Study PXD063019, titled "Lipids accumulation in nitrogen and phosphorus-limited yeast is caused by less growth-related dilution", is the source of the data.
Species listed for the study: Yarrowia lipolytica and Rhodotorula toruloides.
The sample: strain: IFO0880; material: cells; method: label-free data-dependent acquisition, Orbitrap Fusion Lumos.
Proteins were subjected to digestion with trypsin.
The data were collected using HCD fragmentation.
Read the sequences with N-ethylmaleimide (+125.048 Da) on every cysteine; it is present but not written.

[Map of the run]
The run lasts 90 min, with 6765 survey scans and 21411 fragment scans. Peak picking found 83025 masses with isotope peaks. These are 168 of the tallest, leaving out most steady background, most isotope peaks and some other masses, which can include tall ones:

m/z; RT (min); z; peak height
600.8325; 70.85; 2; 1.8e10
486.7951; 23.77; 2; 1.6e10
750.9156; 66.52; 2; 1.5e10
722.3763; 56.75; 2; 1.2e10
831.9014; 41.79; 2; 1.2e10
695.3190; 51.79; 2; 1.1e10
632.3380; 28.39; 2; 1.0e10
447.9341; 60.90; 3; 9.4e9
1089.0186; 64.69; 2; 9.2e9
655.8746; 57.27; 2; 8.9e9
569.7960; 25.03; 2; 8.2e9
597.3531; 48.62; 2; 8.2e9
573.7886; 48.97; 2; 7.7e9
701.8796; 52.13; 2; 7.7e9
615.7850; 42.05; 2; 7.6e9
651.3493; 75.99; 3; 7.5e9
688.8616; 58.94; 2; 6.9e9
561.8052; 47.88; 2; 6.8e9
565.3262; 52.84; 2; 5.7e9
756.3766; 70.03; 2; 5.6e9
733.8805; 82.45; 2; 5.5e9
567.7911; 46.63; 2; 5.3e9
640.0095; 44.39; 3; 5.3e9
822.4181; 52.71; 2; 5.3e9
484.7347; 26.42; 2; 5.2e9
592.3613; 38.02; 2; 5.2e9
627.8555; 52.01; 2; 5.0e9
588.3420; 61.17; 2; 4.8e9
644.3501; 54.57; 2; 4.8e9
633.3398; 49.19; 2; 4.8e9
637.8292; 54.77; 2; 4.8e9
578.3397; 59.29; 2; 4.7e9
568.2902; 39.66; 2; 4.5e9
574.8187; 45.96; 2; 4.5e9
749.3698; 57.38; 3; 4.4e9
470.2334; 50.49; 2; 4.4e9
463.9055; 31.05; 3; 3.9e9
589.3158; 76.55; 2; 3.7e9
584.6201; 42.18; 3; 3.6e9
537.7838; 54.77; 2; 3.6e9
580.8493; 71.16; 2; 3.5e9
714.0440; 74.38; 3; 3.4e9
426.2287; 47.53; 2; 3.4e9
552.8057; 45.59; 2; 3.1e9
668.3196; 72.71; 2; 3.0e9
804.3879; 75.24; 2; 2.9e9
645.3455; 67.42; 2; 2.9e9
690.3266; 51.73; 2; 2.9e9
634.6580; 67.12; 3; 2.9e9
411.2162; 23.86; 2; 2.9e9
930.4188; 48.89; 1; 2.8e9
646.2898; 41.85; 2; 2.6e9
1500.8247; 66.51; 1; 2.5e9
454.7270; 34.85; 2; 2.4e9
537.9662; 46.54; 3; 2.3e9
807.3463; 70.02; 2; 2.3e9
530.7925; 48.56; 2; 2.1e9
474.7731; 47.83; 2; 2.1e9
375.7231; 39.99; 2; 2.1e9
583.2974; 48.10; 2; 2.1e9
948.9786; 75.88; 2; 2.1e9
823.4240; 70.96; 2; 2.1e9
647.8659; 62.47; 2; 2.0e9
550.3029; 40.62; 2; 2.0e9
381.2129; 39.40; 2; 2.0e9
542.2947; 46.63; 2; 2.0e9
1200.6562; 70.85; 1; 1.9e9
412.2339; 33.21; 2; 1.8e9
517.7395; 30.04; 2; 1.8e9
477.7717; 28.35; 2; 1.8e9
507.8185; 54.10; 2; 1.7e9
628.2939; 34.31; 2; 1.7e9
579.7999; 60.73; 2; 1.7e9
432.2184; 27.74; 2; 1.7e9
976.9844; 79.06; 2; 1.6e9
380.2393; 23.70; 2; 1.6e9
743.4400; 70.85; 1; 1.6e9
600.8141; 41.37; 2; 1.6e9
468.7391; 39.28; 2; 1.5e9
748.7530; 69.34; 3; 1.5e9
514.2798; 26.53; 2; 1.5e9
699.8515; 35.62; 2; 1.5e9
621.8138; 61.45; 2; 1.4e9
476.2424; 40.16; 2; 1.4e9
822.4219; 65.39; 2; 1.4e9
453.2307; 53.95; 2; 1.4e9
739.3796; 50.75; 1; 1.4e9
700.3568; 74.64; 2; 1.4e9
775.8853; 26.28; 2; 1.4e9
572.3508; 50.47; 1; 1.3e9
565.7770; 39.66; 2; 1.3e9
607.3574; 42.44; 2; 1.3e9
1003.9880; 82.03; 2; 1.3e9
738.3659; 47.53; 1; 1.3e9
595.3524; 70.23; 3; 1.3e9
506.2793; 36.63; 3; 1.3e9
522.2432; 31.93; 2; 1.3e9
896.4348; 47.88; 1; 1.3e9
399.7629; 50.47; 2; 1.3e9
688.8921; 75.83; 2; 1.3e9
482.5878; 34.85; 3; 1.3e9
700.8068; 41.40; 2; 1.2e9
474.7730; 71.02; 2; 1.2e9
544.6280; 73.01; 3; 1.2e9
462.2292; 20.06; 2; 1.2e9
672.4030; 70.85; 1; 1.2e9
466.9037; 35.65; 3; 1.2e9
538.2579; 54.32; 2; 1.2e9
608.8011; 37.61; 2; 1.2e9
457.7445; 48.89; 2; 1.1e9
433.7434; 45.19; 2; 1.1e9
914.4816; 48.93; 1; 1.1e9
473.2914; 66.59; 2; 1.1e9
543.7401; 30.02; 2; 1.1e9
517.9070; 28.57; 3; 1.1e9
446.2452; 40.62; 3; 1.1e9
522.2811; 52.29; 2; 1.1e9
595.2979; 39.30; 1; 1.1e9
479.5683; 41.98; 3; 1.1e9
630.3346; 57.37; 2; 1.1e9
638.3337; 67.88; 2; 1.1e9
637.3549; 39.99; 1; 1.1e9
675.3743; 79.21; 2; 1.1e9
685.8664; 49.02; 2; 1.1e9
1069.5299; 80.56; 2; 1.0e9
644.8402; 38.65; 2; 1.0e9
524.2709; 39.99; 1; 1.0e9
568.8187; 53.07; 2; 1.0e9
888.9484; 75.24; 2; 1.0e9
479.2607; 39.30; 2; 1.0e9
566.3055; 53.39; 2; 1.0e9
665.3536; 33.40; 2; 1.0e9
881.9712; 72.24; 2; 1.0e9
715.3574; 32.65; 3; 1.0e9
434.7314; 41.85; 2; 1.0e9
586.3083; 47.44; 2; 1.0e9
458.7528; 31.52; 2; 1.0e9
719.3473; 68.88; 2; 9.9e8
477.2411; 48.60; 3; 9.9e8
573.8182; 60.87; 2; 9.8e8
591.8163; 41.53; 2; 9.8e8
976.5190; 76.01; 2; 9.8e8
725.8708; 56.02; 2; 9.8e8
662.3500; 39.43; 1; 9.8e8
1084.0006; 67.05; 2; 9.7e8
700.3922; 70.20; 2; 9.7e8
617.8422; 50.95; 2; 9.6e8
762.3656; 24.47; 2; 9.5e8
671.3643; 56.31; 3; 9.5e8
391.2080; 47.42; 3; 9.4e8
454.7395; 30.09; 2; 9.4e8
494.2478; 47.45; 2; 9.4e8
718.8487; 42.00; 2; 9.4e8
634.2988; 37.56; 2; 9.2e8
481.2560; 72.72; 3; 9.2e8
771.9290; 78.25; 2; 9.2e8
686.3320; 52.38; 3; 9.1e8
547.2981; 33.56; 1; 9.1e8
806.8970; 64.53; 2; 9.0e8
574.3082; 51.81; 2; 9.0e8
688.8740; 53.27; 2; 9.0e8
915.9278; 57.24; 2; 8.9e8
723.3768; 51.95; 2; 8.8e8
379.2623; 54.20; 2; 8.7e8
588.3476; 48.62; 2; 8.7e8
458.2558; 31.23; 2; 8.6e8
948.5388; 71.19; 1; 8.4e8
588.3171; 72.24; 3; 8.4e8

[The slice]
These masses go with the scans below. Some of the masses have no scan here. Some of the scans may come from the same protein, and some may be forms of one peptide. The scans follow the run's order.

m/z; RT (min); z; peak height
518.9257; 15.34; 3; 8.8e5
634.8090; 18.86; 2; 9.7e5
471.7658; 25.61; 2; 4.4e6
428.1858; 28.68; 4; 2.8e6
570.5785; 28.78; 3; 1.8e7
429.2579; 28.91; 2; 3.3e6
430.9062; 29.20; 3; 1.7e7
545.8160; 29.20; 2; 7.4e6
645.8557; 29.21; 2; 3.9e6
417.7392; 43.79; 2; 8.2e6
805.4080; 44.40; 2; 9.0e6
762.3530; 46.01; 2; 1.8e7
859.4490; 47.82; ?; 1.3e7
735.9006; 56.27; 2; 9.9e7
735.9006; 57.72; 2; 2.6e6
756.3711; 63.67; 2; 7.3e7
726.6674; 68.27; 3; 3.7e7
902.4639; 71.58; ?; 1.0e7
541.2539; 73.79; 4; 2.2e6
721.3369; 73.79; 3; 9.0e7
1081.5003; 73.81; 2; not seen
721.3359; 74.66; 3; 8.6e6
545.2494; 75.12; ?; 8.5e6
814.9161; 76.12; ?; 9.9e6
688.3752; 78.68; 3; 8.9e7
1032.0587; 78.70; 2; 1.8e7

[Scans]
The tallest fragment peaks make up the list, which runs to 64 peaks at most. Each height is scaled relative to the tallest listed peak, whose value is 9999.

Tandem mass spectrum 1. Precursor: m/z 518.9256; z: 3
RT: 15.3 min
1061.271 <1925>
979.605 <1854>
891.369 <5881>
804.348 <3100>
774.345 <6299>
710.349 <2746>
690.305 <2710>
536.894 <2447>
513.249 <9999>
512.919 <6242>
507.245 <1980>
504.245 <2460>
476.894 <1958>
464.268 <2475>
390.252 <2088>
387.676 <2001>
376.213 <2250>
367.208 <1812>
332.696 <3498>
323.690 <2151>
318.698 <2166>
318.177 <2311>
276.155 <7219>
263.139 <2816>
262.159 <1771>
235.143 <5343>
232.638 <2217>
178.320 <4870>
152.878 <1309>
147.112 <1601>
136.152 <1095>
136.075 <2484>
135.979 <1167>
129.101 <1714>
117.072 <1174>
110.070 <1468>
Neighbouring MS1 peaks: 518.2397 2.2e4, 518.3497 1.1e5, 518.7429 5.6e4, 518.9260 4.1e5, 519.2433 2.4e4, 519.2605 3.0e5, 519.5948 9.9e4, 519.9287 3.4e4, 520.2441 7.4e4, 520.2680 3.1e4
Peak identities: 147.112 -> y1+ | 318.177 -> y4+ | 504.245 -> y6+ | 690.305 -> y8+ | 804.348 -> y9+ | 891.369 -> y10+ | 464.268 -> b4+ | 232.638 -> b4++ | 276.155 -> b5++ | 332.696 -> b6++ | 376.213 -> b7++ | 129.101 -> y1-H2O+ | 323.690 -> b6-H2O++ | 367.208 -> b7-H2O++ | 512.919 -> precursor-H2O+++ | 513.249 -> precursor-NH3+++ | 110.070 -> immonium H
Candidate peptides:
1. RGLHSLSNGEGEGGGK	very high, 99%

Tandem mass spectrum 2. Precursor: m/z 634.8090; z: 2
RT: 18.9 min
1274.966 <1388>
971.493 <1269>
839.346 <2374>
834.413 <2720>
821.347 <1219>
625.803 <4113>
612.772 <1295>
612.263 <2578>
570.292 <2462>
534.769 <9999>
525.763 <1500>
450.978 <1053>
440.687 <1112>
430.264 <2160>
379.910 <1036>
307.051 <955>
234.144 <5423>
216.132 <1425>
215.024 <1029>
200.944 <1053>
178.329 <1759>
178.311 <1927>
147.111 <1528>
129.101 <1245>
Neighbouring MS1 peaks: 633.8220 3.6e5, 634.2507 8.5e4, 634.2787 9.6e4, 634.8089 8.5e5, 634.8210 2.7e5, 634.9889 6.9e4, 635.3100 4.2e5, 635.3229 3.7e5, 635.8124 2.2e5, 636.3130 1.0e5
Peak identities: 147.111 -> y1+ | 234.144 -> y2+ | 430.264 -> y4+ | 834.413 -> y8+ | 971.493 -> y9+ | 534.769 -> y10++ | 570.292 -> y11++ | 839.346 -> b8+ | 129.101 -> y1-H2O+ | 216.132 -> y2-H2O+ | 525.763 -> y10-H2O++ | 821.347 -> b8-H2O+ | 625.803 -> precursor-H2O++
Candidate peptides:
1. [+42.0106]-SAPHSTSEPVSK	very high, 99%

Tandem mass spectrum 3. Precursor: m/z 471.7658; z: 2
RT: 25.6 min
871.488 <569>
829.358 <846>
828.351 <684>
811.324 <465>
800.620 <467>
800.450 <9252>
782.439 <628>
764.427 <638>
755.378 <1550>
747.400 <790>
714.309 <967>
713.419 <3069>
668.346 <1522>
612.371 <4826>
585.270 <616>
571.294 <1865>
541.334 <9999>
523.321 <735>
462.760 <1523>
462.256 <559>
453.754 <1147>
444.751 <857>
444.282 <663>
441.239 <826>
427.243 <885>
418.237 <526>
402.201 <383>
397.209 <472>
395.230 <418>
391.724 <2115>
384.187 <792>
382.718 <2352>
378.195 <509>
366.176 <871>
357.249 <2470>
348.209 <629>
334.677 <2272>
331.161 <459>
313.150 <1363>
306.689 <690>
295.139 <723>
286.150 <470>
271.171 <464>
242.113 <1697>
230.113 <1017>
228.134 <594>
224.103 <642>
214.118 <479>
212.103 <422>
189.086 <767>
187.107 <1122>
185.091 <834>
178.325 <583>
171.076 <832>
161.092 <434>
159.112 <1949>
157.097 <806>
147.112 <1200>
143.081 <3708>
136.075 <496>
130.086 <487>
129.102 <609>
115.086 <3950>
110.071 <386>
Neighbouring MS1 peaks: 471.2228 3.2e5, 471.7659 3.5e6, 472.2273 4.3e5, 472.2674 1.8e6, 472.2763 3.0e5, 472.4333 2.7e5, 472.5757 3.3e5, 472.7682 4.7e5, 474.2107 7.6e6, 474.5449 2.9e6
Peak identities: 147.112 -> y1+ | 357.249 -> y3+ | 444.282 -> y4+ | 541.334 -> y5+ | 271.171 -> y5++ | 612.371 -> y6+ | 306.689 -> y6++ | 713.419 -> y7+ | 800.450 -> y8+ | 871.488 -> y9+ | 143.081 -> b2+ | 230.113 -> b3+ | 331.161 -> b4+ | 402.201 -> b5+ | 129.102 -> y1-H2O+ | 130.086 -> y1-NH3+ | 523.321 -> y5-H2O+ | 348.209 -> y7-H2O++ | 782.439 -> y8-H2O+ | 391.724 -> y8-H2O++ | 427.243 -> y9-H2O++ | 212.103 -> b3-H2O+ | 313.150 -> b4-H2O+ | 384.187 -> b5-H2O+ | 115.086 -> a2+ | 462.760 -> precursor-H2O++ | 157.097 -> internal PS-CO | 161.092 -> internal ST-CO | 171.076 -> internal ST-H2O | 185.091 -> internal PS | 189.086 -> internal ST | 395.230 -> internal PSPL
Candidate peptides:
1. AASTAPSPLK	very high, 99%

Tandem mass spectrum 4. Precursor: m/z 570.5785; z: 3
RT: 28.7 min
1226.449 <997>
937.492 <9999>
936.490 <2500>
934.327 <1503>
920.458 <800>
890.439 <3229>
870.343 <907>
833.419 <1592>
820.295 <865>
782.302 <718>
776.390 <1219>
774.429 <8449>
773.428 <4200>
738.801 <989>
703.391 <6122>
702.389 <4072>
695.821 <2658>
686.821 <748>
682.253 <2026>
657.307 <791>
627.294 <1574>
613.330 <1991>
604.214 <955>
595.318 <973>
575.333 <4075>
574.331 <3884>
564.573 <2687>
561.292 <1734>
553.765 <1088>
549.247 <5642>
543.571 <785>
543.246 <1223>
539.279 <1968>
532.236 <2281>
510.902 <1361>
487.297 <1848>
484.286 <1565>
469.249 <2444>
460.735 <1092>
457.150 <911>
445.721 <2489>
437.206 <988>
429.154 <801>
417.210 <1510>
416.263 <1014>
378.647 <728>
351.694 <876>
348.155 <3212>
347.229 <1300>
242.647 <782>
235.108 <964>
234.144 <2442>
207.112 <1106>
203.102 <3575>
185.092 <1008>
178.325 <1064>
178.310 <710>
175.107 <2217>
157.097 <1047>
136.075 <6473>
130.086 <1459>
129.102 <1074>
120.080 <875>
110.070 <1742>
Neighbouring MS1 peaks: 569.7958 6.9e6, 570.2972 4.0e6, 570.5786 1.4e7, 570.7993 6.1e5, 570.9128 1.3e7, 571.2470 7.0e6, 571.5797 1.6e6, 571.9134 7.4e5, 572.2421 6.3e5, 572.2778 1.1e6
Peak identities: 234.144 -> y2+ | 347.229 -> y3+ | 484.286 -> y4+ | 242.647 -> y4++ | 613.330 -> y5+ | 776.390 -> y6+ | 833.419 -> y7+ | 417.210 -> y7++ | 890.439 -> y8+ | 445.721 -> y8++ | 553.765 -> y10++ | 627.294 -> y11++ | 695.821 -> y12++ | 532.236 -> y14+++ | 457.150 -> b4+ | 604.214 -> b5+ | 820.295 -> b7+ | 934.327 -> b9+ | 1226.449 -> b11+ | 682.253 -> b12++ | 738.801 -> b13++ | 782.302 -> b14++ | 129.102 -> y1-H2O+ | 130.086 -> y1-NH3+ | 595.318 -> y5-H2O+ | 437.206 -> y8-NH3++ | 686.821 -> y12-H2O++ | 429.154 -> a4+ | 549.247 -> precursor-CH4SO+++ | 564.573 -> precursor-H2O+++ | 110.070 -> immonium H | 120.080 -> immonium F | 136.075 -> immonium Y
Candidate peptides:
1. DGM[+15.9949]HFSEGGYEHISK	very high, 99%
Probable co-eluting peptide: TTYAQSAQIR, charge 2, m/z 569.80; its peaks: 203.102 -> b2+ | 416.263 -> y3+ | 487.297 -> y4+ | 574.331 -> y5+ | 702.389 -> y6+ | 773.428 -> y7+ | 936.490 -> y8+

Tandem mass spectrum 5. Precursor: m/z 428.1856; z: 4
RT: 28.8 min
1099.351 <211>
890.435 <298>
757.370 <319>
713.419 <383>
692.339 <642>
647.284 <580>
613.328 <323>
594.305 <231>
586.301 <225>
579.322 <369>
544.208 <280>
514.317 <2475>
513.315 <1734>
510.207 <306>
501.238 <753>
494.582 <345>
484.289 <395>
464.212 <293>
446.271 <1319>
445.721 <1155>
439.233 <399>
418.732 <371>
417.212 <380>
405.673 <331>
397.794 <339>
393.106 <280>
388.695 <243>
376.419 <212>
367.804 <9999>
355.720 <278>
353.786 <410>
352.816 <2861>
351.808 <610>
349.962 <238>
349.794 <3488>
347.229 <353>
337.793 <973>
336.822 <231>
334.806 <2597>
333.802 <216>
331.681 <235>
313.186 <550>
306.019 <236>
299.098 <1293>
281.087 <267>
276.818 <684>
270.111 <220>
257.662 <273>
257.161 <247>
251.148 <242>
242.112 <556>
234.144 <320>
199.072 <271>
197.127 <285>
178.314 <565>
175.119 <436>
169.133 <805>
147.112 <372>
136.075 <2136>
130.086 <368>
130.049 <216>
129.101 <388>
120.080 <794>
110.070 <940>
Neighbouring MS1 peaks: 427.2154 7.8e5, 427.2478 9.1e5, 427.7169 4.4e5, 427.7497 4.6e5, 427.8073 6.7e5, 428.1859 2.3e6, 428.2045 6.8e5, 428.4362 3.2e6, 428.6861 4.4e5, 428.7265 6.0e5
Same neutral mass as scan 4, at another charge and at about the same time. Recurring here: that scan's y2+, y3+, y4+, y5+, y7++, y8+ and y8++.
Peak identities: 147.112 -> y1+ | 234.144 -> y2+ | 347.229 -> y3+ | 484.289 -> y4+ | 613.328 -> y5+ | 388.695 -> y6++ | 417.212 -> y7++ | 890.435 -> y8+ | 445.721 -> y8++ | 464.212 -> y12+++ | 129.101 -> y1-H2O+ | 130.086 -> y1-NH3+ | 501.238 -> y9-H2O++ | 110.070 -> immonium H | 120.080 -> immonium F | 136.075 -> immonium Y
Candidate peptides:
1. DGM[+15.9949]HFSEGGYEHISK	very high, 99%

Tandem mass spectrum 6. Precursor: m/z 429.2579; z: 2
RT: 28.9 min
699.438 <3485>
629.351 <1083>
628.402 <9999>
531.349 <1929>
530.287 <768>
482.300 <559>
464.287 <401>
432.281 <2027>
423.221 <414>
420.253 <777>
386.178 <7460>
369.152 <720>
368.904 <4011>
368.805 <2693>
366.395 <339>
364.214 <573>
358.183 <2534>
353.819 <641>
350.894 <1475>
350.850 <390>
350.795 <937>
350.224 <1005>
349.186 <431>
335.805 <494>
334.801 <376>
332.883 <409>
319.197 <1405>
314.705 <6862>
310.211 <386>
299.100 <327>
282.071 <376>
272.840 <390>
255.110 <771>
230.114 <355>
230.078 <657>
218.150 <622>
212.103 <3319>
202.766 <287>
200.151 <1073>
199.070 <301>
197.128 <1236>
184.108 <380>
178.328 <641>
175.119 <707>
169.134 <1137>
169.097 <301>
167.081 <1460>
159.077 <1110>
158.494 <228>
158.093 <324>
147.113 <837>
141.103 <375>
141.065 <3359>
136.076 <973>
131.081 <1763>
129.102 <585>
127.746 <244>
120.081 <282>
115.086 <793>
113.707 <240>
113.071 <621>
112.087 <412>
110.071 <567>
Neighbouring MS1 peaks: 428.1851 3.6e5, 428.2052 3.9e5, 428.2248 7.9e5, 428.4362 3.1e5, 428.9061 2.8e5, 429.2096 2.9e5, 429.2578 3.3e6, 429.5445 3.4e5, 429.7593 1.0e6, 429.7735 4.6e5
Peak identities: 147.113 -> y1+ | 218.150 -> y2+ | 319.197 -> y3+ | 432.281 -> y4+ | 531.349 -> y5+ | 628.402 -> y6+ | 314.705 -> y6++ | 699.438 -> y7+ | 350.224 -> y7++ | 159.077 -> b2+ | 230.114 -> b3+ | 129.102 -> y1-H2O+ | 141.065 -> b2-H2O+ | 212.103 -> b3-H2O+ | 131.081 -> a2+ | 420.253 -> precursor-H2O++ | 141.103 -> internal AP-CO | 169.097 -> internal AP | 169.134 -> internal PV-CO | 197.128 -> internal PV | 310.211 -> internal PVL | 482.300 -> internal PVLTA
Candidate peptides:
1. GTAPVLTAK	very high, 99%

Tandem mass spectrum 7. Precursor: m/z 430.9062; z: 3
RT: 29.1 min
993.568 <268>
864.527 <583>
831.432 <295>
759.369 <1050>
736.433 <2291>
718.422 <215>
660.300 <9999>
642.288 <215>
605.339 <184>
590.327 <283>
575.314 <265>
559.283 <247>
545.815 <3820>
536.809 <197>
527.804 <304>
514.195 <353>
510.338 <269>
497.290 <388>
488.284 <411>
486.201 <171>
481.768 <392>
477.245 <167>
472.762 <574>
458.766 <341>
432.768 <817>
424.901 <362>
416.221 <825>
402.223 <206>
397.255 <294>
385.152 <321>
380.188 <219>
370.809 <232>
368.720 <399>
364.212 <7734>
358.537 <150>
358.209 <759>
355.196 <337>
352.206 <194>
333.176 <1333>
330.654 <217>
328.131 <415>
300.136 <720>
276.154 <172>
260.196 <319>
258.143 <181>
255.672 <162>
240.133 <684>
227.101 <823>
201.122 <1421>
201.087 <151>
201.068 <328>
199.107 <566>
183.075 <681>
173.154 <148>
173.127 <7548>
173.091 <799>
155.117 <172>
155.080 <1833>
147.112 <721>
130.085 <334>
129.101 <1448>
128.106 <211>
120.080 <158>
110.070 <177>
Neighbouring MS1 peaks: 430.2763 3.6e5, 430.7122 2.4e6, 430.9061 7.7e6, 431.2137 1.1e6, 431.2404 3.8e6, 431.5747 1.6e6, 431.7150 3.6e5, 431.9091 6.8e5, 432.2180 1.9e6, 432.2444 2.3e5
Peak identities: 147.112 -> y1+ | 260.196 -> y2+ | 397.255 -> y3+ | 510.338 -> y4+ | 255.672 -> y4++ | 736.433 -> y6+ | 368.720 -> y6++ | 864.527 -> y7+ | 432.768 -> y7++ | 993.568 -> y8+ | 497.290 -> y8++ | 545.815 -> y9++ | 364.212 -> y9+++ | 201.087 -> b2+ | 129.101 -> y1-H2O+ | 130.085 -> y1-NH3+ | 718.422 -> y6-H2O+ | 488.284 -> y8-H2O++ | 536.809 -> y9-H2O++ | 183.075 -> b2-H2O+ | 173.091 -> a2+ | 424.901 -> precursor-H2O+++ | 355.196 -> internal PEK | 477.245 -> internal PELH | 590.327 -> internal PELHI | 110.070 -> immonium H
Candidate peptides:
1. EAPEKPELHIK	moderate, 80%
2. EAPEKPEIHIK	very low, 20%

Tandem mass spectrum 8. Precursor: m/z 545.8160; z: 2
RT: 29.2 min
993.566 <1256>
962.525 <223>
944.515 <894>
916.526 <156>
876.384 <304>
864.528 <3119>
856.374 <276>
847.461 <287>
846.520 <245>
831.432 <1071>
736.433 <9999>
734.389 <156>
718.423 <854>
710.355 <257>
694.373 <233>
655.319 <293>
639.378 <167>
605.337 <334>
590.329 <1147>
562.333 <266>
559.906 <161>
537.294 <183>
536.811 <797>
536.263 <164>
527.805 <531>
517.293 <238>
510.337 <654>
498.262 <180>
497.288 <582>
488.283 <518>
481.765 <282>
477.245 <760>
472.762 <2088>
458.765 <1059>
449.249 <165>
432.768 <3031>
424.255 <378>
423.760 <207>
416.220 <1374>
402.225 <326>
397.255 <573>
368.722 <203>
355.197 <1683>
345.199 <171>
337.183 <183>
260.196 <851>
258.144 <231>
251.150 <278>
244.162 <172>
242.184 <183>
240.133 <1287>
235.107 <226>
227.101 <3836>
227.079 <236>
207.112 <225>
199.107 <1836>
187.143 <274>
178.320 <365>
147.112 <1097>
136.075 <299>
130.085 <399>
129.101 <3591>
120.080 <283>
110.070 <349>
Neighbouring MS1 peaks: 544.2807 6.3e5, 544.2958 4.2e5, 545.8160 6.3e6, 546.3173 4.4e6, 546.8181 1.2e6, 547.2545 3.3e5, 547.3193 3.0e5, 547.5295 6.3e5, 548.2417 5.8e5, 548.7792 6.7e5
Peak identities: 147.112 -> y1+ | 260.196 -> y2+ | 397.255 -> y3+ | 510.337 -> y4+ | 639.378 -> y5+ | 736.433 -> y6+ | 368.722 -> y6++ | 864.528 -> y7+ | 432.768 -> y7++ | 993.566 -> y8+ | 497.288 -> y8++ | 227.101 -> b2+ | 355.197 -> b3+ | 694.373 -> b6+ | 831.432 -> b7+ | 416.220 -> b7++ | 944.515 -> b8+ | 472.762 -> b8++ | 129.101 -> y1-H2O+ | 130.085 -> y1-NH3+ | 242.184 -> y2-H2O+ | 718.423 -> y6-H2O+ | 846.520 -> y7-H2O+ | 423.760 -> y7-H2O++ | 424.255 -> y7-NH3++ | 488.283 -> y8-H2O++ | 337.183 -> b3-H2O+ | 199.107 -> a2+ | 916.526 -> a8+ | 536.811 -> precursor-H2O++ | 240.133 -> internal EK-H2O | 251.150 -> internal LH | 258.144 -> internal EK | 477.245 -> internal PELH | 590.329 -> internal PELHI | 110.070 -> immonium H
Candidate peptides:
1. PEKPELHIK	moderate, 80%
2. PEKPEIHIK	very low, 20%

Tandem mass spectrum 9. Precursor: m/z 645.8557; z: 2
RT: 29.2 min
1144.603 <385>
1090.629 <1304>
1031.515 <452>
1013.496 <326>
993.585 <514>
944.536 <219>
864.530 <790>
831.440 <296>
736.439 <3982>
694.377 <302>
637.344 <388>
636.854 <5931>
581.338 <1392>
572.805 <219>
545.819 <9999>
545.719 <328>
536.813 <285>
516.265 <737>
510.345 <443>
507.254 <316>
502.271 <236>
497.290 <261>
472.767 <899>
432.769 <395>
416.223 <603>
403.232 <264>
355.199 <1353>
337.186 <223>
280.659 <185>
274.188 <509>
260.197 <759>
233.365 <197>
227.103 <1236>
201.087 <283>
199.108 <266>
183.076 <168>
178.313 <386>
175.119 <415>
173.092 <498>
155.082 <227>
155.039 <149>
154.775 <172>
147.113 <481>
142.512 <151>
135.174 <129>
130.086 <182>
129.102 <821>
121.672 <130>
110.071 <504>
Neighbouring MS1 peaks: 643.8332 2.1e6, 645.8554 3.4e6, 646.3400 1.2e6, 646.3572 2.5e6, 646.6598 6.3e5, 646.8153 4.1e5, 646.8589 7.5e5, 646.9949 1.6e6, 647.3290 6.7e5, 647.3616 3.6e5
Peak identities: 147.113 -> y1+ | 260.197 -> y2+ | 510.345 -> y4+ | 736.439 -> y6+ | 864.530 -> y7+ | 432.769 -> y7++ | 993.585 -> y8+ | 497.290 -> y8++ | 1090.629 -> y9+ | 545.819 -> y9++ | 581.338 -> y10++ | 201.087 -> b2+ | 1031.515 -> b9+ | 516.265 -> b9++ | 1144.603 -> b10+ | 572.805 -> b10++ | 129.102 -> y1-H2O+ | 130.086 -> y1-NH3+ | 536.813 -> y9-H2O++ | 183.076 -> b2-H2O+ | 1013.496 -> b9-H2O+ | 507.254 -> b9-H2O++ | 173.092 -> a2+ | 636.854 -> precursor-H2O++ | 637.344 -> precursor-NH3++ | 199.108 -> internal PE-CO | 227.103 -> internal PE | 337.186 -> internal PEK-H2O | 355.199 -> internal PEK | 694.377 -> internal PEKPEL | 110.071 -> immonium H
Candidate peptides:
1. EAPEKPELHIK	moderate, 80%
2. EAPEKPEIHIK	very low, 20%

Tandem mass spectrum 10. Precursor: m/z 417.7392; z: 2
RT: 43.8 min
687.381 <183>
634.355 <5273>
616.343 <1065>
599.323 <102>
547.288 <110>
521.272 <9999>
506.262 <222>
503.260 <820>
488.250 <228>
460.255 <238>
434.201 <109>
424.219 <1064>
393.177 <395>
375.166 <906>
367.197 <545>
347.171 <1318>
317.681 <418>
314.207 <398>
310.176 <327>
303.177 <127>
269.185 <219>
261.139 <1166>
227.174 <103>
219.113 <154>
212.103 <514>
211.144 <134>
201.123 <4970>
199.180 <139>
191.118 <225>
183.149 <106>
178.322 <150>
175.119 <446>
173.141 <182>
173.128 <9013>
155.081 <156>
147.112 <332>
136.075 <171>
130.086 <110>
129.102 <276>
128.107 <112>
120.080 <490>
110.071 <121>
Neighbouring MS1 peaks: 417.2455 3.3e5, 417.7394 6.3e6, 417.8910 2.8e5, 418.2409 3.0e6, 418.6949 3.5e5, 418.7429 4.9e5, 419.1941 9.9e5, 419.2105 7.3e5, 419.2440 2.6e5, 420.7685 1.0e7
Peak identities: 147.112 -> y1+ | 310.176 -> y2+ | 424.219 -> y3+ | 521.272 -> y4+ | 261.139 -> y4++ | 634.355 -> y5+ | 317.681 -> y5++ | 201.123 -> b2+ | 314.207 -> b3+ | 129.102 -> y1-H2O+ | 130.086 -> y1-NH3+ | 503.260 -> y4-H2O+ | 173.128 -> a2+ | 183.149 -> internal LP-CO | 211.144 -> internal LP | 212.103 -> internal PN | 375.166 -> internal PNY | 488.250 -> internal LPNY | 136.075 -> immonium Y
Candidate peptides:
1. LSLPNYK	moderate, 70%

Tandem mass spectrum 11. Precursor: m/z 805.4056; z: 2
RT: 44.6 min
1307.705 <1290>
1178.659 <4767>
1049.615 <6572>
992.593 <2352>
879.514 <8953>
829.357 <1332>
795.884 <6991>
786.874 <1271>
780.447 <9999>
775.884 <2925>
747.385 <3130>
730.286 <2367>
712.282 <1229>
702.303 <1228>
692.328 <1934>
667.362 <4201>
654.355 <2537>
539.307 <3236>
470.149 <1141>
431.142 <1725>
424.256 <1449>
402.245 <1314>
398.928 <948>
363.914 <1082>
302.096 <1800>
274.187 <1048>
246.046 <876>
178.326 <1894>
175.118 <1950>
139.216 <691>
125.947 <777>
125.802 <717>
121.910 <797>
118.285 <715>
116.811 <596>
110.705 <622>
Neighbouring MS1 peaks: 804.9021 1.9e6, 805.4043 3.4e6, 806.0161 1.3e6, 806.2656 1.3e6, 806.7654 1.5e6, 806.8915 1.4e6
Peak identities: 175.118 -> y1+ | 274.187 -> y2+ | 402.245 -> y3+ | 539.307 -> y4+ | 667.362 -> y5+ | 780.447 -> y6+ | 879.514 -> y7+ | 992.593 -> y8+ | 1049.615 -> y9+ | 1178.659 -> y10+ | 1307.705 -> y11+ | 654.355 -> y11++ | 747.385 -> y13++ | 302.096 -> b3+ | 431.142 -> b4+ | 730.286 -> b7+ | 829.357 -> b8+ | 712.282 -> b7-H2O+
Candidate peptides:
1. DGEEEGLVLQHQVR isolated at M+1	very high, 99%

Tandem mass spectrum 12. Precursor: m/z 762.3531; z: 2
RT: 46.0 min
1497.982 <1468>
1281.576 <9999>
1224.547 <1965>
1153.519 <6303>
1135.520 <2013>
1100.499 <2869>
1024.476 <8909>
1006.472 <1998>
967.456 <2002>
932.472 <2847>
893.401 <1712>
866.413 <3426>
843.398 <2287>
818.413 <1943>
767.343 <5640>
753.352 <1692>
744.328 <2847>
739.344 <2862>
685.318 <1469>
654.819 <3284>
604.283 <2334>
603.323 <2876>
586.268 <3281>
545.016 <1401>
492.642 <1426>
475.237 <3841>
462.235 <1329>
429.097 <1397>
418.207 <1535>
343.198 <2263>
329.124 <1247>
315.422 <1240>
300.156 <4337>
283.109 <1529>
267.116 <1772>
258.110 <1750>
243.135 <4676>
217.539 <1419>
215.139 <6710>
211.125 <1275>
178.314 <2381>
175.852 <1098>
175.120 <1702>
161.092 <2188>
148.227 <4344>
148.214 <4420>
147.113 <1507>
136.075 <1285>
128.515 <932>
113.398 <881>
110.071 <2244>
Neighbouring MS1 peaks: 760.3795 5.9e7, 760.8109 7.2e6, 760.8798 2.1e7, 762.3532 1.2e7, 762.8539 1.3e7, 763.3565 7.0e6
Peak identities: -
Candidate peptides: none found

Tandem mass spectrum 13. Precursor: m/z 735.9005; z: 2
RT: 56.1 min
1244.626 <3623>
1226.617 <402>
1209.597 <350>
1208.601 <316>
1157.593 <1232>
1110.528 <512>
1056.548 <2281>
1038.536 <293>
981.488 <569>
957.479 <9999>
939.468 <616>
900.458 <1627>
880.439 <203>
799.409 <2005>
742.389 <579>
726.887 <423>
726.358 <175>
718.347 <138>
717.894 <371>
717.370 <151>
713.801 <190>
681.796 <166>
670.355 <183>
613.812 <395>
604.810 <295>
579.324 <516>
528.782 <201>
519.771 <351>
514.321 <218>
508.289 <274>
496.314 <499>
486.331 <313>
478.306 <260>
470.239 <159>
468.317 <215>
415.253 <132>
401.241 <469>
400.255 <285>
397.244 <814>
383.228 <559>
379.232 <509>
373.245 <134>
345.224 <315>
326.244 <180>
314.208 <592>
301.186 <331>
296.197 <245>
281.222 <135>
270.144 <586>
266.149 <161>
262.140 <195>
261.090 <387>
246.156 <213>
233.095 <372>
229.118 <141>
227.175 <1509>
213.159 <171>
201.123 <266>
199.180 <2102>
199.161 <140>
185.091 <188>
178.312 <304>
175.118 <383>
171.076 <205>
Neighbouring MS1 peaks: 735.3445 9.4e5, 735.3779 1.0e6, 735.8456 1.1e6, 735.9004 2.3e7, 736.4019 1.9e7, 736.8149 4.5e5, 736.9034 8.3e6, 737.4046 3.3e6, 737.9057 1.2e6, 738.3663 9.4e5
Peak identities: 175.118 -> y1+ | 246.156 -> y2+ | 345.224 -> y3+ | 508.289 -> y4+ | 579.324 -> y5+ | 742.389 -> y6+ | 799.409 -> y7+ | 900.458 -> y8+ | 957.479 -> y9+ | 1056.548 -> y10+ | 528.782 -> y10++ | 1157.593 -> y11+ | 1244.626 -> y12+ | 227.175 -> b2+ | 314.208 -> b3+ | 415.253 -> b4+ | 514.321 -> b5+ | 939.468 -> y9-H2O+ | 470.239 -> y9-H2O++ | 1038.536 -> y10-H2O+ | 519.771 -> y10-H2O++ | 1226.617 -> y12-H2O+ | 613.812 -> y12-H2O++ | 670.355 -> y13-H2O++ | 296.197 -> b3-H2O+ | 397.244 -> b4-H2O+ | 496.314 -> b5-H2O+ | 199.180 -> a2+ | 486.331 -> a5+ | 726.887 -> precursor-H2O++ | 201.123 -> internal LS | 401.241 -> internal LSTV
Candidate peptides:
1. LLSTVGTGYAYVAR	very high, 99%

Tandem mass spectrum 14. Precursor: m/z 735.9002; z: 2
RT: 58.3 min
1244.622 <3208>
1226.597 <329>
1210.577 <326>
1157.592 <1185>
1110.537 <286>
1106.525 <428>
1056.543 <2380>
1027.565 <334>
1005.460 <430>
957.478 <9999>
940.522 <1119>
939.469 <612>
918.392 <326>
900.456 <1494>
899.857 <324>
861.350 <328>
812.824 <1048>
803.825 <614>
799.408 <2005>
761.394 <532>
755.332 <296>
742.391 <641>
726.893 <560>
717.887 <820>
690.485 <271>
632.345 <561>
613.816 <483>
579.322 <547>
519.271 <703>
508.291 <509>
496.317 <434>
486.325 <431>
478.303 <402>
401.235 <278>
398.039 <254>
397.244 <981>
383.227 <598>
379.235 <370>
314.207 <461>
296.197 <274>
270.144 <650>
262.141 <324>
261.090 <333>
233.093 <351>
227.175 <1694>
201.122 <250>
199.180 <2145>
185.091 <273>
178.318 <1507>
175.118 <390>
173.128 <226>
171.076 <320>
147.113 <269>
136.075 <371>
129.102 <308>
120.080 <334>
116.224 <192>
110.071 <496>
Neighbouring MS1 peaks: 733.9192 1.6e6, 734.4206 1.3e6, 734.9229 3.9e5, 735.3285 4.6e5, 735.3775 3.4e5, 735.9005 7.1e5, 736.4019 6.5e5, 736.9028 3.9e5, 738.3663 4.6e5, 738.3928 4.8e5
Same precursor as scan 13, but 2 min later. The peaks in common include scan 13's y5+, y6+, y7+, y8+, y9+, y10+, y11+ and y12+.
Peak identities: 175.118 -> y1+ | 508.291 -> y4+ | 579.322 -> y5+ | 742.391 -> y6+ | 799.408 -> y7+ | 900.456 -> y8+ | 957.478 -> y9+ | 1056.543 -> y10+ | 1157.592 -> y11+ | 1244.622 -> y12+ | 227.175 -> b2+ | 314.207 -> b3+ | 939.469 -> y9-H2O+ | 613.816 -> y12-H2O++ | 296.197 -> b3-H2O+ | 397.244 -> b4-H2O+ | 496.317 -> b5-H2O+ | 199.180 -> a2+ | 726.893 -> precursor-H2O++ | 173.128 -> internal LS-CO | 201.122 -> internal LS | 401.235 -> internal LSTV | 136.075 -> immonium Y
Candidate peptides:
1. LLSTVGTGYAYVAR	very high, 99%

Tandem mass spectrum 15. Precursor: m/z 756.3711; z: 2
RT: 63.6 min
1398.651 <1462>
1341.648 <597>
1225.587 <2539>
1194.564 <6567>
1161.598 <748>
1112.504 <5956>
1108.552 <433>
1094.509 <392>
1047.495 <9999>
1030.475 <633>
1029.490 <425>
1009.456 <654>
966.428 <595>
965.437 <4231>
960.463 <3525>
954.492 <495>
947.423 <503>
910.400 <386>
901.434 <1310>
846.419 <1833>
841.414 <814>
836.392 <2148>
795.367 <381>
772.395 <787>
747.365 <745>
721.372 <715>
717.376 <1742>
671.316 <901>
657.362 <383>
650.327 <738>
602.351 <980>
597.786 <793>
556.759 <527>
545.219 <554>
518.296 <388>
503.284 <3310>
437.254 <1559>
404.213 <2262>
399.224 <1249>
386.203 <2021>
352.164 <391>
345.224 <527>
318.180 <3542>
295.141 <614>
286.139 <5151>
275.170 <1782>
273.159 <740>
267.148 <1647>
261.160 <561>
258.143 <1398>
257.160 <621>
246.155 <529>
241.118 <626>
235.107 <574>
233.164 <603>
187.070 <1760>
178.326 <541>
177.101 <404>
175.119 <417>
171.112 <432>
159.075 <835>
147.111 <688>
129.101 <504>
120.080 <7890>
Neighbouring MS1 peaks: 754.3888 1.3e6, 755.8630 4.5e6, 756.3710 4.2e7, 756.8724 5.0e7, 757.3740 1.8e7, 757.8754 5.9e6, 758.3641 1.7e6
Peak identities: 147.111 -> y1+ | 275.170 -> y2+ | 404.213 -> y3+ | 503.284 -> y4+ | 602.351 -> y5+ | 717.376 -> y6+ | 846.419 -> y7+ | 960.463 -> y8+ | 1047.495 -> y9+ | 1194.564 -> y10+ | 597.786 -> y10++ | 1341.648 -> y11+ | 671.316 -> y11++ | 1398.651 -> y12+ | 171.112 -> b2+ | 318.180 -> b3+ | 795.367 -> b7+ | 910.400 -> b8+ | 1009.456 -> b9+ | 129.101 -> y1-H2O+ | 257.160 -> y2-H2O+ | 258.143 -> y2-NH3+ | 386.203 -> y3-H2O+ | 1029.490 -> y9-H2O+ | 1030.475 -> y9-NH3+ | 747.365 -> precursor-H2O++ | 235.107 -> internal FS | 267.148 -> internal FF-CO | 295.141 -> internal FF | 352.164 -> internal GFF | 120.080 -> immonium F
Candidate peptides:
1. LGFFSNEDVVEQK	very high, 99%

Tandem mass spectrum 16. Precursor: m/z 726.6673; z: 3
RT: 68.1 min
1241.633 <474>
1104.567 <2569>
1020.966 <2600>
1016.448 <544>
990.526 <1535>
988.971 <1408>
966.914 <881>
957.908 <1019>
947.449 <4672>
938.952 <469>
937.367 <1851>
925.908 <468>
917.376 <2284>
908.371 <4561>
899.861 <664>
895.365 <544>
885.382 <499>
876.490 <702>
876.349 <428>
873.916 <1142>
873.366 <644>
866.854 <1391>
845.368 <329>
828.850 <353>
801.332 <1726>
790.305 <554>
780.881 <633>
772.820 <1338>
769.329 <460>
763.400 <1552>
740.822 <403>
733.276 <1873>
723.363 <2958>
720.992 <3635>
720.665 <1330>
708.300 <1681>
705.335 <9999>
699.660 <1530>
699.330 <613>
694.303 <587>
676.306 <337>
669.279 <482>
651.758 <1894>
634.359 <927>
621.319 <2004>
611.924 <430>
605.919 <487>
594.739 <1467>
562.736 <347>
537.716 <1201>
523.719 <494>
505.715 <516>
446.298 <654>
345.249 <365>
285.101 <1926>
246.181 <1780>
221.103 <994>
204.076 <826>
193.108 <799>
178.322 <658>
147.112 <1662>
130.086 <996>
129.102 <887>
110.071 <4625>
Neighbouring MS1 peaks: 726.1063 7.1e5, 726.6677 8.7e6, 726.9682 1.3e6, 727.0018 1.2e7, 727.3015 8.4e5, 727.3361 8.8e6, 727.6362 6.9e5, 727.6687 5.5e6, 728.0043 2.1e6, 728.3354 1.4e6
Peak identities: 147.112 -> y1+ | 246.181 -> y2+ | 345.249 -> y3+ | 446.298 -> y4+ | 634.359 -> y6+ | 763.400 -> y7+ | 876.490 -> y8+ | 990.526 -> y9+ | 1104.567 -> y10+ | 1241.633 -> y11+ | 621.319 -> y11++ | 723.363 -> y13++ | 780.881 -> y14++ | 873.916 -> y15++ | 947.449 -> y16++ | 1020.966 -> y17++ | 285.101 -> b2+ | 733.276 -> b5+ | 937.367 -> b7+ | 537.716 -> b8++ | 594.739 -> b9++ | 651.758 -> b10++ | 708.300 -> b11++ | 772.820 -> b12++ | 801.332 -> b13++ | 866.854 -> b14++ | 917.376 -> b15++ | 966.914 -> b16++ | 1016.448 -> b17++ | 129.102 -> y1-H2O+ | 130.086 -> y1-NH3+ | 988.971 -> y17-CH4SO++ | 221.103 -> b2-CH4SO+ | 669.279 -> b5-CH4SO+ | 873.366 -> b7-CH4SO+ | 908.371 -> b15-H2O++ | 957.908 -> b16-H2O++ | 705.335 -> precursor-CH4SO+++ | 720.665 -> precursor-H2O+++ | 720.992 -> precursor-NH3+++ | 110.071 -> immonium H
Candidate peptides:
1. HM[+15.9949]FWDGFHNNLEGMTVVK	very high, 99%

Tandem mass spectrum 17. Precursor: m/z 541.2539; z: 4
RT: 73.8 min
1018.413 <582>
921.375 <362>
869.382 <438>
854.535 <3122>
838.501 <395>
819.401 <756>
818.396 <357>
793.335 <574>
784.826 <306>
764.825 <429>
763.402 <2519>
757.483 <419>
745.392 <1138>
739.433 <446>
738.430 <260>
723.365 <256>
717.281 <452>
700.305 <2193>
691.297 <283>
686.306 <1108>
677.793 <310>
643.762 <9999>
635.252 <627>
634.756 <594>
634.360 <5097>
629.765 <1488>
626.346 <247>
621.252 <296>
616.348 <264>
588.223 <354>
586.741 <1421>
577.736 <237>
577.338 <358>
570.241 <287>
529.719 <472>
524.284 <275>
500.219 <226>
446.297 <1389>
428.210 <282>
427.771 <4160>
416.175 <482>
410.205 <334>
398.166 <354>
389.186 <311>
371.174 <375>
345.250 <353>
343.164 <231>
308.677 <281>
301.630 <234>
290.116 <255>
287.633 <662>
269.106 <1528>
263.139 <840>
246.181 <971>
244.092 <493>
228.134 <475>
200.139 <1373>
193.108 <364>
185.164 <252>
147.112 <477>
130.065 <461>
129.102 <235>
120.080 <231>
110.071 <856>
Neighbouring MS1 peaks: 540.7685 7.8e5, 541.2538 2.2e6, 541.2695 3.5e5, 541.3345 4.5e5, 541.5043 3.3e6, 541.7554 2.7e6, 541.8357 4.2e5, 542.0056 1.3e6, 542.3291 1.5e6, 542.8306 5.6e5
Against scan 16, the neutral mass is about 15.99 Da lighter. Recurring here: that scan's y1+, y2+, y3+, y4+, y6+, y7+ and y13++. Moved by the same mass, divided by the ion's charge: scan 16's b2+ to 269.106, b5+ to 717.281, b7+ to 921.375, b8++ to 529.719, b9++ to 586.741.
Peak identities: 147.112 -> y1+ | 246.181 -> y2+ | 345.250 -> y3+ | 446.297 -> y4+ | 577.338 -> y5+ | 634.360 -> y6+ | 763.402 -> y7+ | 723.365 -> y13++ | 269.106 -> b2+ | 416.175 -> b3+ | 301.630 -> b4++ | 717.281 -> b5+ | 921.375 -> b7+ | 529.719 -> b8++ | 586.741 -> b9++ | 643.762 -> b10++ | 700.305 -> b11++ | 764.825 -> b12++ | 793.335 -> b13++ | 129.102 -> y1-H2O+ | 616.348 -> y6-H2O+ | 308.677 -> y6-H2O++ | 745.392 -> y7-H2O+ | 398.166 -> b3-H2O+ | 577.736 -> b9-H2O++ | 634.756 -> b10-H2O++ | 635.252 -> b10-NH3++ | 691.297 -> b11-H2O++ | 784.826 -> b13-NH3++ | 200.139 -> internal NL-CO | 228.134 -> internal NL | 290.116 -> internal GMT | 389.186 -> internal GMTV | 110.071 -> immonium H | 120.080 -> immonium F
Candidate peptides:
1. HMFWDGFHNNLEGMTVVK	very high, 99%

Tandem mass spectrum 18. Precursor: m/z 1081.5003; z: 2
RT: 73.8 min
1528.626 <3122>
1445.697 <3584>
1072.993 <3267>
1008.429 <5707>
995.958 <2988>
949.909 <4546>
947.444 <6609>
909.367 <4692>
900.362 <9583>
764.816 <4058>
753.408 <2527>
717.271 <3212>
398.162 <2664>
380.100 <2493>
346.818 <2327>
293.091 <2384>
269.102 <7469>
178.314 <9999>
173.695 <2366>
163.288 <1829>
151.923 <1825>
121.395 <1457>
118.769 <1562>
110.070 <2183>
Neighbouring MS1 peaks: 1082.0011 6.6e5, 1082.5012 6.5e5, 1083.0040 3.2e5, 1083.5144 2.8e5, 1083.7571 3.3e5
Same neutral mass as scan 17, at another charge and at about the same time. The peaks in common include that scan's b2+, b5+ and b12++.
Peak identities: 1445.697 -> y13+ | 947.444 -> y16++ | 269.102 -> b2+ | 717.271 -> b5+ | 1528.626 -> b12+ | 764.816 -> b12++ | 909.367 -> b15++ | 1008.429 -> b17++ | 398.162 -> b3-H2O+ | 900.362 -> b15-H2O++ | 949.909 -> b16-H2O++ | 110.070 -> immonium H
Candidate peptides:
1. HMFWDGFHNNLEGMTVVK	high, 90%

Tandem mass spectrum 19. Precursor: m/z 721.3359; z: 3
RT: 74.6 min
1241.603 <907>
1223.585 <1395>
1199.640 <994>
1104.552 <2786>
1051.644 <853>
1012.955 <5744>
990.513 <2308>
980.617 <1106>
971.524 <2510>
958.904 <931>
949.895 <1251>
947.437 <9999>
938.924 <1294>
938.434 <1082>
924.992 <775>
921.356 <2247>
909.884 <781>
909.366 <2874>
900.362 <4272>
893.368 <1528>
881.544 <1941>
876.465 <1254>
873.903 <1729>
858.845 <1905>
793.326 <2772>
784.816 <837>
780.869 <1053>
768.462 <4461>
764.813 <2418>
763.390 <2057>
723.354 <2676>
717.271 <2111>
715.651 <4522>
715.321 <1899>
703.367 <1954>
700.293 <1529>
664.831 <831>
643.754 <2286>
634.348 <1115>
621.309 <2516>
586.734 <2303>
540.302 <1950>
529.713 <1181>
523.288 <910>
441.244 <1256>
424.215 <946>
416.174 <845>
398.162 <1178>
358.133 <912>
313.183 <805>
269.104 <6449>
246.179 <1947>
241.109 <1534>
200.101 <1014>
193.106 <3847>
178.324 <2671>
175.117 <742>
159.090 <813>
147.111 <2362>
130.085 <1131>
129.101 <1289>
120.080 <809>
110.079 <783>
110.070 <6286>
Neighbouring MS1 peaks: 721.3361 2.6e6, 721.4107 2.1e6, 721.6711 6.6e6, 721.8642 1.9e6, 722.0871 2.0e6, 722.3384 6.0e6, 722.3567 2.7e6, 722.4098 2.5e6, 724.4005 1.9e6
Same neutral mass as scan 18, at another charge. The peaks in common include that scan's b2+, b5+, b12++, b15++ and y16++.
Peak identities: 147.111 -> y1+ | 246.179 -> y2+ | 634.348 -> y6+ | 763.390 -> y7+ | 876.465 -> y8+ | 990.513 -> y9+ | 1104.552 -> y10+ | 1241.603 -> y11+ | 621.309 -> y11++ | 723.354 -> y13++ | 780.869 -> y14++ | 873.903 -> y15++ | 947.437 -> y16++ | 1012.955 -> y17++ | 269.104 -> b2+ | 416.174 -> b3+ | 717.271 -> b5+ | 921.356 -> b7+ | 529.713 -> b8++ | 586.734 -> b9++ | 643.754 -> b10++ | 700.293 -> b11++ | 764.813 -> b12++ | 793.326 -> b13++ | 858.845 -> b14++ | 909.366 -> b15++ | 958.904 -> b16++ | 129.101 -> y1-H2O+ | 130.085 -> y1-NH3+ | 938.434 -> y16-H2O++ | 938.924 -> y16-NH3++ | 398.162 -> b3-H2O+ | 784.816 -> b13-NH3++ | 900.362 -> b15-H2O++ | 949.895 -> b16-H2O++ | 241.109 -> a2+ | 893.368 -> a7+ | 715.321 -> precursor-H2O+++ | 715.651 -> precursor-NH3+++ | 110.070 -> immonium H | 120.080 -> immonium F | 159.090 -> immonium W
Candidate peptides:
1. HMFWDGFHNNLEGMTVVK	very high, 99%

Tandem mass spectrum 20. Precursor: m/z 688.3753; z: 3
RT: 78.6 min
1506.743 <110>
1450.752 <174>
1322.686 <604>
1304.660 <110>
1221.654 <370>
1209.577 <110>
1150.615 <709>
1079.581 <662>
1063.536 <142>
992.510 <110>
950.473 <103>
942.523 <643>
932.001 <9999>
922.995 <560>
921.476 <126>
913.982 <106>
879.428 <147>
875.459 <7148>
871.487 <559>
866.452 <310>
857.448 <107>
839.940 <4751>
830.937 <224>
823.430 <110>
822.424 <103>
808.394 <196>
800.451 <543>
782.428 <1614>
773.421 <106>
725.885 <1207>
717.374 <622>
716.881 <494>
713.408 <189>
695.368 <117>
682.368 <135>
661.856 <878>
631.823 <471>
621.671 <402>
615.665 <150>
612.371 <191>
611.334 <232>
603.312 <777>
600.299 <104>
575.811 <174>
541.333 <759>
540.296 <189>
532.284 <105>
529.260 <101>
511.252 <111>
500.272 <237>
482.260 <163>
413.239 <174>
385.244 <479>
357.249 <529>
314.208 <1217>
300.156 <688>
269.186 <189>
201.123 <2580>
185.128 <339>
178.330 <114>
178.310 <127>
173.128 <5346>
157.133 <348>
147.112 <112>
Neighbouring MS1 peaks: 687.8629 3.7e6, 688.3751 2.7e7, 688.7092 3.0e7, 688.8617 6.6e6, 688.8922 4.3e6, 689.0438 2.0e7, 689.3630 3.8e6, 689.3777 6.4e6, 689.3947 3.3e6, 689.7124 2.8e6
Compared with scan 3, this peptide measures about 1120.59 Da heavier. Recurring here: scan 3's y1+, y3+, y5+, y6+, y8+ and y9+.
Peak identities: 147.112 -> y1+ | 357.249 -> y3+ | 541.333 -> y5+ | 612.371 -> y6+ | 800.451 -> y8+ | 871.487 -> y9+ | 942.523 -> y10+ | 1079.581 -> y11+ | 540.296 -> y11++ | 1150.615 -> y12+ | 575.811 -> y12++ | 1221.654 -> y13+ | 611.334 -> y13++ | 661.856 -> y14++ | 1450.752 -> y15+ | 725.885 -> y15++ | 782.428 -> y16++ | 839.940 -> y17++ | 875.459 -> y18++ | 932.001 -> y19++ | 621.671 -> y19+++ | 201.123 -> b2+ | 314.208 -> b3+ | 385.244 -> b4+ | 500.272 -> b5+ | 716.881 -> y15-H2O++ | 773.421 -> y16-H2O++ | 830.937 -> y17-H2O++ | 866.452 -> y18-H2O++ | 922.995 -> y19-H2O++ | 482.260 -> b5-H2O+ | 717.374 -> b15-H2O++ | 173.128 -> a2+ | 682.368 -> precursor-H2O+++ | 157.133 -> internal LA-CO | 185.128 -> internal LA | 300.156 -> internal LAD | 413.239 -> internal ILAD
Candidate peptides:
1. SILADIQTAAHAASTAPSPLK	very high, 99%

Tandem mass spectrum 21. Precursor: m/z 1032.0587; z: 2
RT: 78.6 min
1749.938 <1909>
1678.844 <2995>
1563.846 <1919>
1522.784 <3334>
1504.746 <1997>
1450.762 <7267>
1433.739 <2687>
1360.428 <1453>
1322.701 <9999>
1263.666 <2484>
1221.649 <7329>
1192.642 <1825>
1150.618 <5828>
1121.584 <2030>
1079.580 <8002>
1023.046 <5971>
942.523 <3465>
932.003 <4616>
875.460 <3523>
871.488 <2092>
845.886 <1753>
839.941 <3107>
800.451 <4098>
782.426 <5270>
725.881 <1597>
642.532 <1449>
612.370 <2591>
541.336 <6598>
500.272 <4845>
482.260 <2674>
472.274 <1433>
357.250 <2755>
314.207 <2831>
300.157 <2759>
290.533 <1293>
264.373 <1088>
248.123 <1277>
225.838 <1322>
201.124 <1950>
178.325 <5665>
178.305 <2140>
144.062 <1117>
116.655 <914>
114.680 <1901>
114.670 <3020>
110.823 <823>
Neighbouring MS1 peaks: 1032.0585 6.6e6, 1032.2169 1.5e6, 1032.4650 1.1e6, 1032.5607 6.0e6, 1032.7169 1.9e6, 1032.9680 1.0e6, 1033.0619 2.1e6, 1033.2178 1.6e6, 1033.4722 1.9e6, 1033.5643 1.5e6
Same neutral mass as scan 20, in a different charge state and at about the same time. The peaks in common include that scan's y12+, y13+, y15+, y15++, y16++, y17++, y18++ and y19++.
Peak identities: 357.250 -> y3+ | 541.336 -> y5+ | 612.370 -> y6+ | 800.451 -> y8+ | 871.488 -> y9+ | 942.523 -> y10+ | 1079.580 -> y11+ | 1150.618 -> y12+ | 1221.649 -> y13+ | 1322.701 -> y14+ | 1450.762 -> y15+ | 725.881 -> y15++ | 1563.846 -> y16+ | 782.426 -> y16++ | 839.941 -> y17++ | 875.460 -> y18++ | 932.003 -> y19++ | 201.124 -> b2+ | 314.207 -> b3+ | 500.272 -> b5+ | 1121.584 -> b11+ | 1192.642 -> b12+ | 1263.666 -> b13+ | 1522.784 -> b16+ | 482.260 -> b5-H2O+ | 1433.739 -> b15-H2O+ | 472.274 -> a5+ | 1023.046 -> precursor-H2O++ | 300.157 -> internal LAD
Candidate peptides:
1. SILADIQTAAHAASTAPSPLK	very high, 99%

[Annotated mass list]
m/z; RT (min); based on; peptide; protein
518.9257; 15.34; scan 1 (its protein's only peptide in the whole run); RGLHSLSNGEGEGGGK; BY PROTMAP: gi|472582466|gb|EMS20152.1| tRNA-dihydrouridine synthase 4 [Rhodosporidium toruloides NP11] gi|647402406|emb|CDR48660.1| RHTO0S19e01860g1_1 [Rhodosporidium toruloides] (A0A0K3CTJ9) (rests on one peptide)
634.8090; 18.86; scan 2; [+42.0106]-SAPHSTSEPVSK; Adenylyl-sulfate kinase (A0A061AW89)
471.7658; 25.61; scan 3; AASTAPSPLK; Altered inheritance of mitochondria protein 41 (A0A0K3CK96)
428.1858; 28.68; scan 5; DGM[+15.9949]HFSEGGYEHISK; UROD/MetE-like protein (A0A2T0AD11)
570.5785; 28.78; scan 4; DGM[+15.9949]HFSEGGYEHISK; UROD/MetE-like protein (A0A2T0AD11)
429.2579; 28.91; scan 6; GTAPVLTAK; BY PROTMAP: gi|647394422|emb|CDR35651.1| RHTO0S01e04082g1_1 [Rhodosporidium toruloides] (A0A0K3CKK7)
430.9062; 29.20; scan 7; EAPEKPELHIK (I or L uncertain); Adenylyl-sulfate kinase (A0A061AW89)
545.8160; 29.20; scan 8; PEKPELHIK (I or L uncertain); Adenylyl-sulfate kinase (A0A061AW89)
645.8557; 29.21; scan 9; EAPEKPELHIK (I or L uncertain); Adenylyl-sulfate kinase (A0A061AW89)
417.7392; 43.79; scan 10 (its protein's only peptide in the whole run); LSLPNYK (uncertain); Uncharacterized protein (A0A371CC97), if the peptide is right (rests on one peptide)
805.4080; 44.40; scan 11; DGEEEGLVLQHQVR isolated at M+1; BY PROTMAP: gi|647394422|emb|CDR35651.1| RHTO0S01e04082g1_1 [Rhodosporidium toruloides] (A0A0K3CKK7)
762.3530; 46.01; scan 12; unassigned; -
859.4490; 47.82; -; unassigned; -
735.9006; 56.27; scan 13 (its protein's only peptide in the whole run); LLSTVGTGYAYVAR; FGENESH: predicted gene_2.578 protein (A0A0K3C9H0) (rests on one peptide)
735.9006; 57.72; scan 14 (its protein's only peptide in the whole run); LLSTVGTGYAYVAR; FGENESH: predicted gene_2.578 protein (A0A0K3C9H0) (rests on one peptide)
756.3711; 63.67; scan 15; LGFFSNEDVVEQK; BY PROTMAP: gi|647394422|emb|CDR35651.1| RHTO0S01e04082g1_1 [Rhodosporidium toruloides] (A0A0K3CKK7)
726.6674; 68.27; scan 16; HM[+15.9949]FWDGFHNNLEGMTVVK; UROD/MetE-like protein (A0A2T0AD11)
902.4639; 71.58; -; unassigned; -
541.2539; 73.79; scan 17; HMFWDGFHNNLEGMTVVK; UROD/MetE-like protein (A0A2T0AD11)
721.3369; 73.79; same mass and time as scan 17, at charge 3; HMFWDGFHNNLEGMTVVK; UROD/MetE-like protein (A0A2T0AD11)
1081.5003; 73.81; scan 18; HMFWDGFHNNLEGMTVVK; UROD/MetE-like protein (A0A2T0AD11)
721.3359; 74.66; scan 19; HMFWDGFHNNLEGMTVVK; UROD/MetE-like protein (A0A2T0AD11)
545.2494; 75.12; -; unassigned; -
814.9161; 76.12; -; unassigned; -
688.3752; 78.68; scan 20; SILADIQTAAHAASTAPSPLK; Altered inheritance of mitochondria protein 41 (A0A0K3CK96)
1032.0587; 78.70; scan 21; SILADIQTAAHAASTAPSPLK; Altered inheritance of mitochondria protein 41 (A0A0K3CK96)

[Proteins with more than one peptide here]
- Scans 2, 7, 8 and 9: 3 peptides of Adenylyl-sulfate kinase (FGENESH: predicted gene_1.301, A0A061AW89). These scans cover residues 2-13 and 175-185 of its 208 residues.
- Scans 3, 20 and 21: 2 peptides of Altered inheritance of mitochondria protein 41 (FGENESH: predicted gene_6.434, A0A0K3CK96). These scans cover residues 52-72 of its 176 residues.
- Scans 4, 5, 16, 17, 18 and 19: 2 peptides of UROD/MetE-like protein (AAT19DRAFT_12920, A0A2T0AD11). These scans cover residues 71-88 and 263-277 of its 396 residues.
- Scans 6, 11 and 15: 3 peptides of BY PROTMAP: gi|647394422|emb|CDR35651.1| RHTO0S01e04082g1_1 [Rhodosporidium toruloides] (FGENESH: predicted gene_10.176, A0A0K3CKK7). These scans cover residues 119-132, 741-749 and 906-918 of its 1089 residues.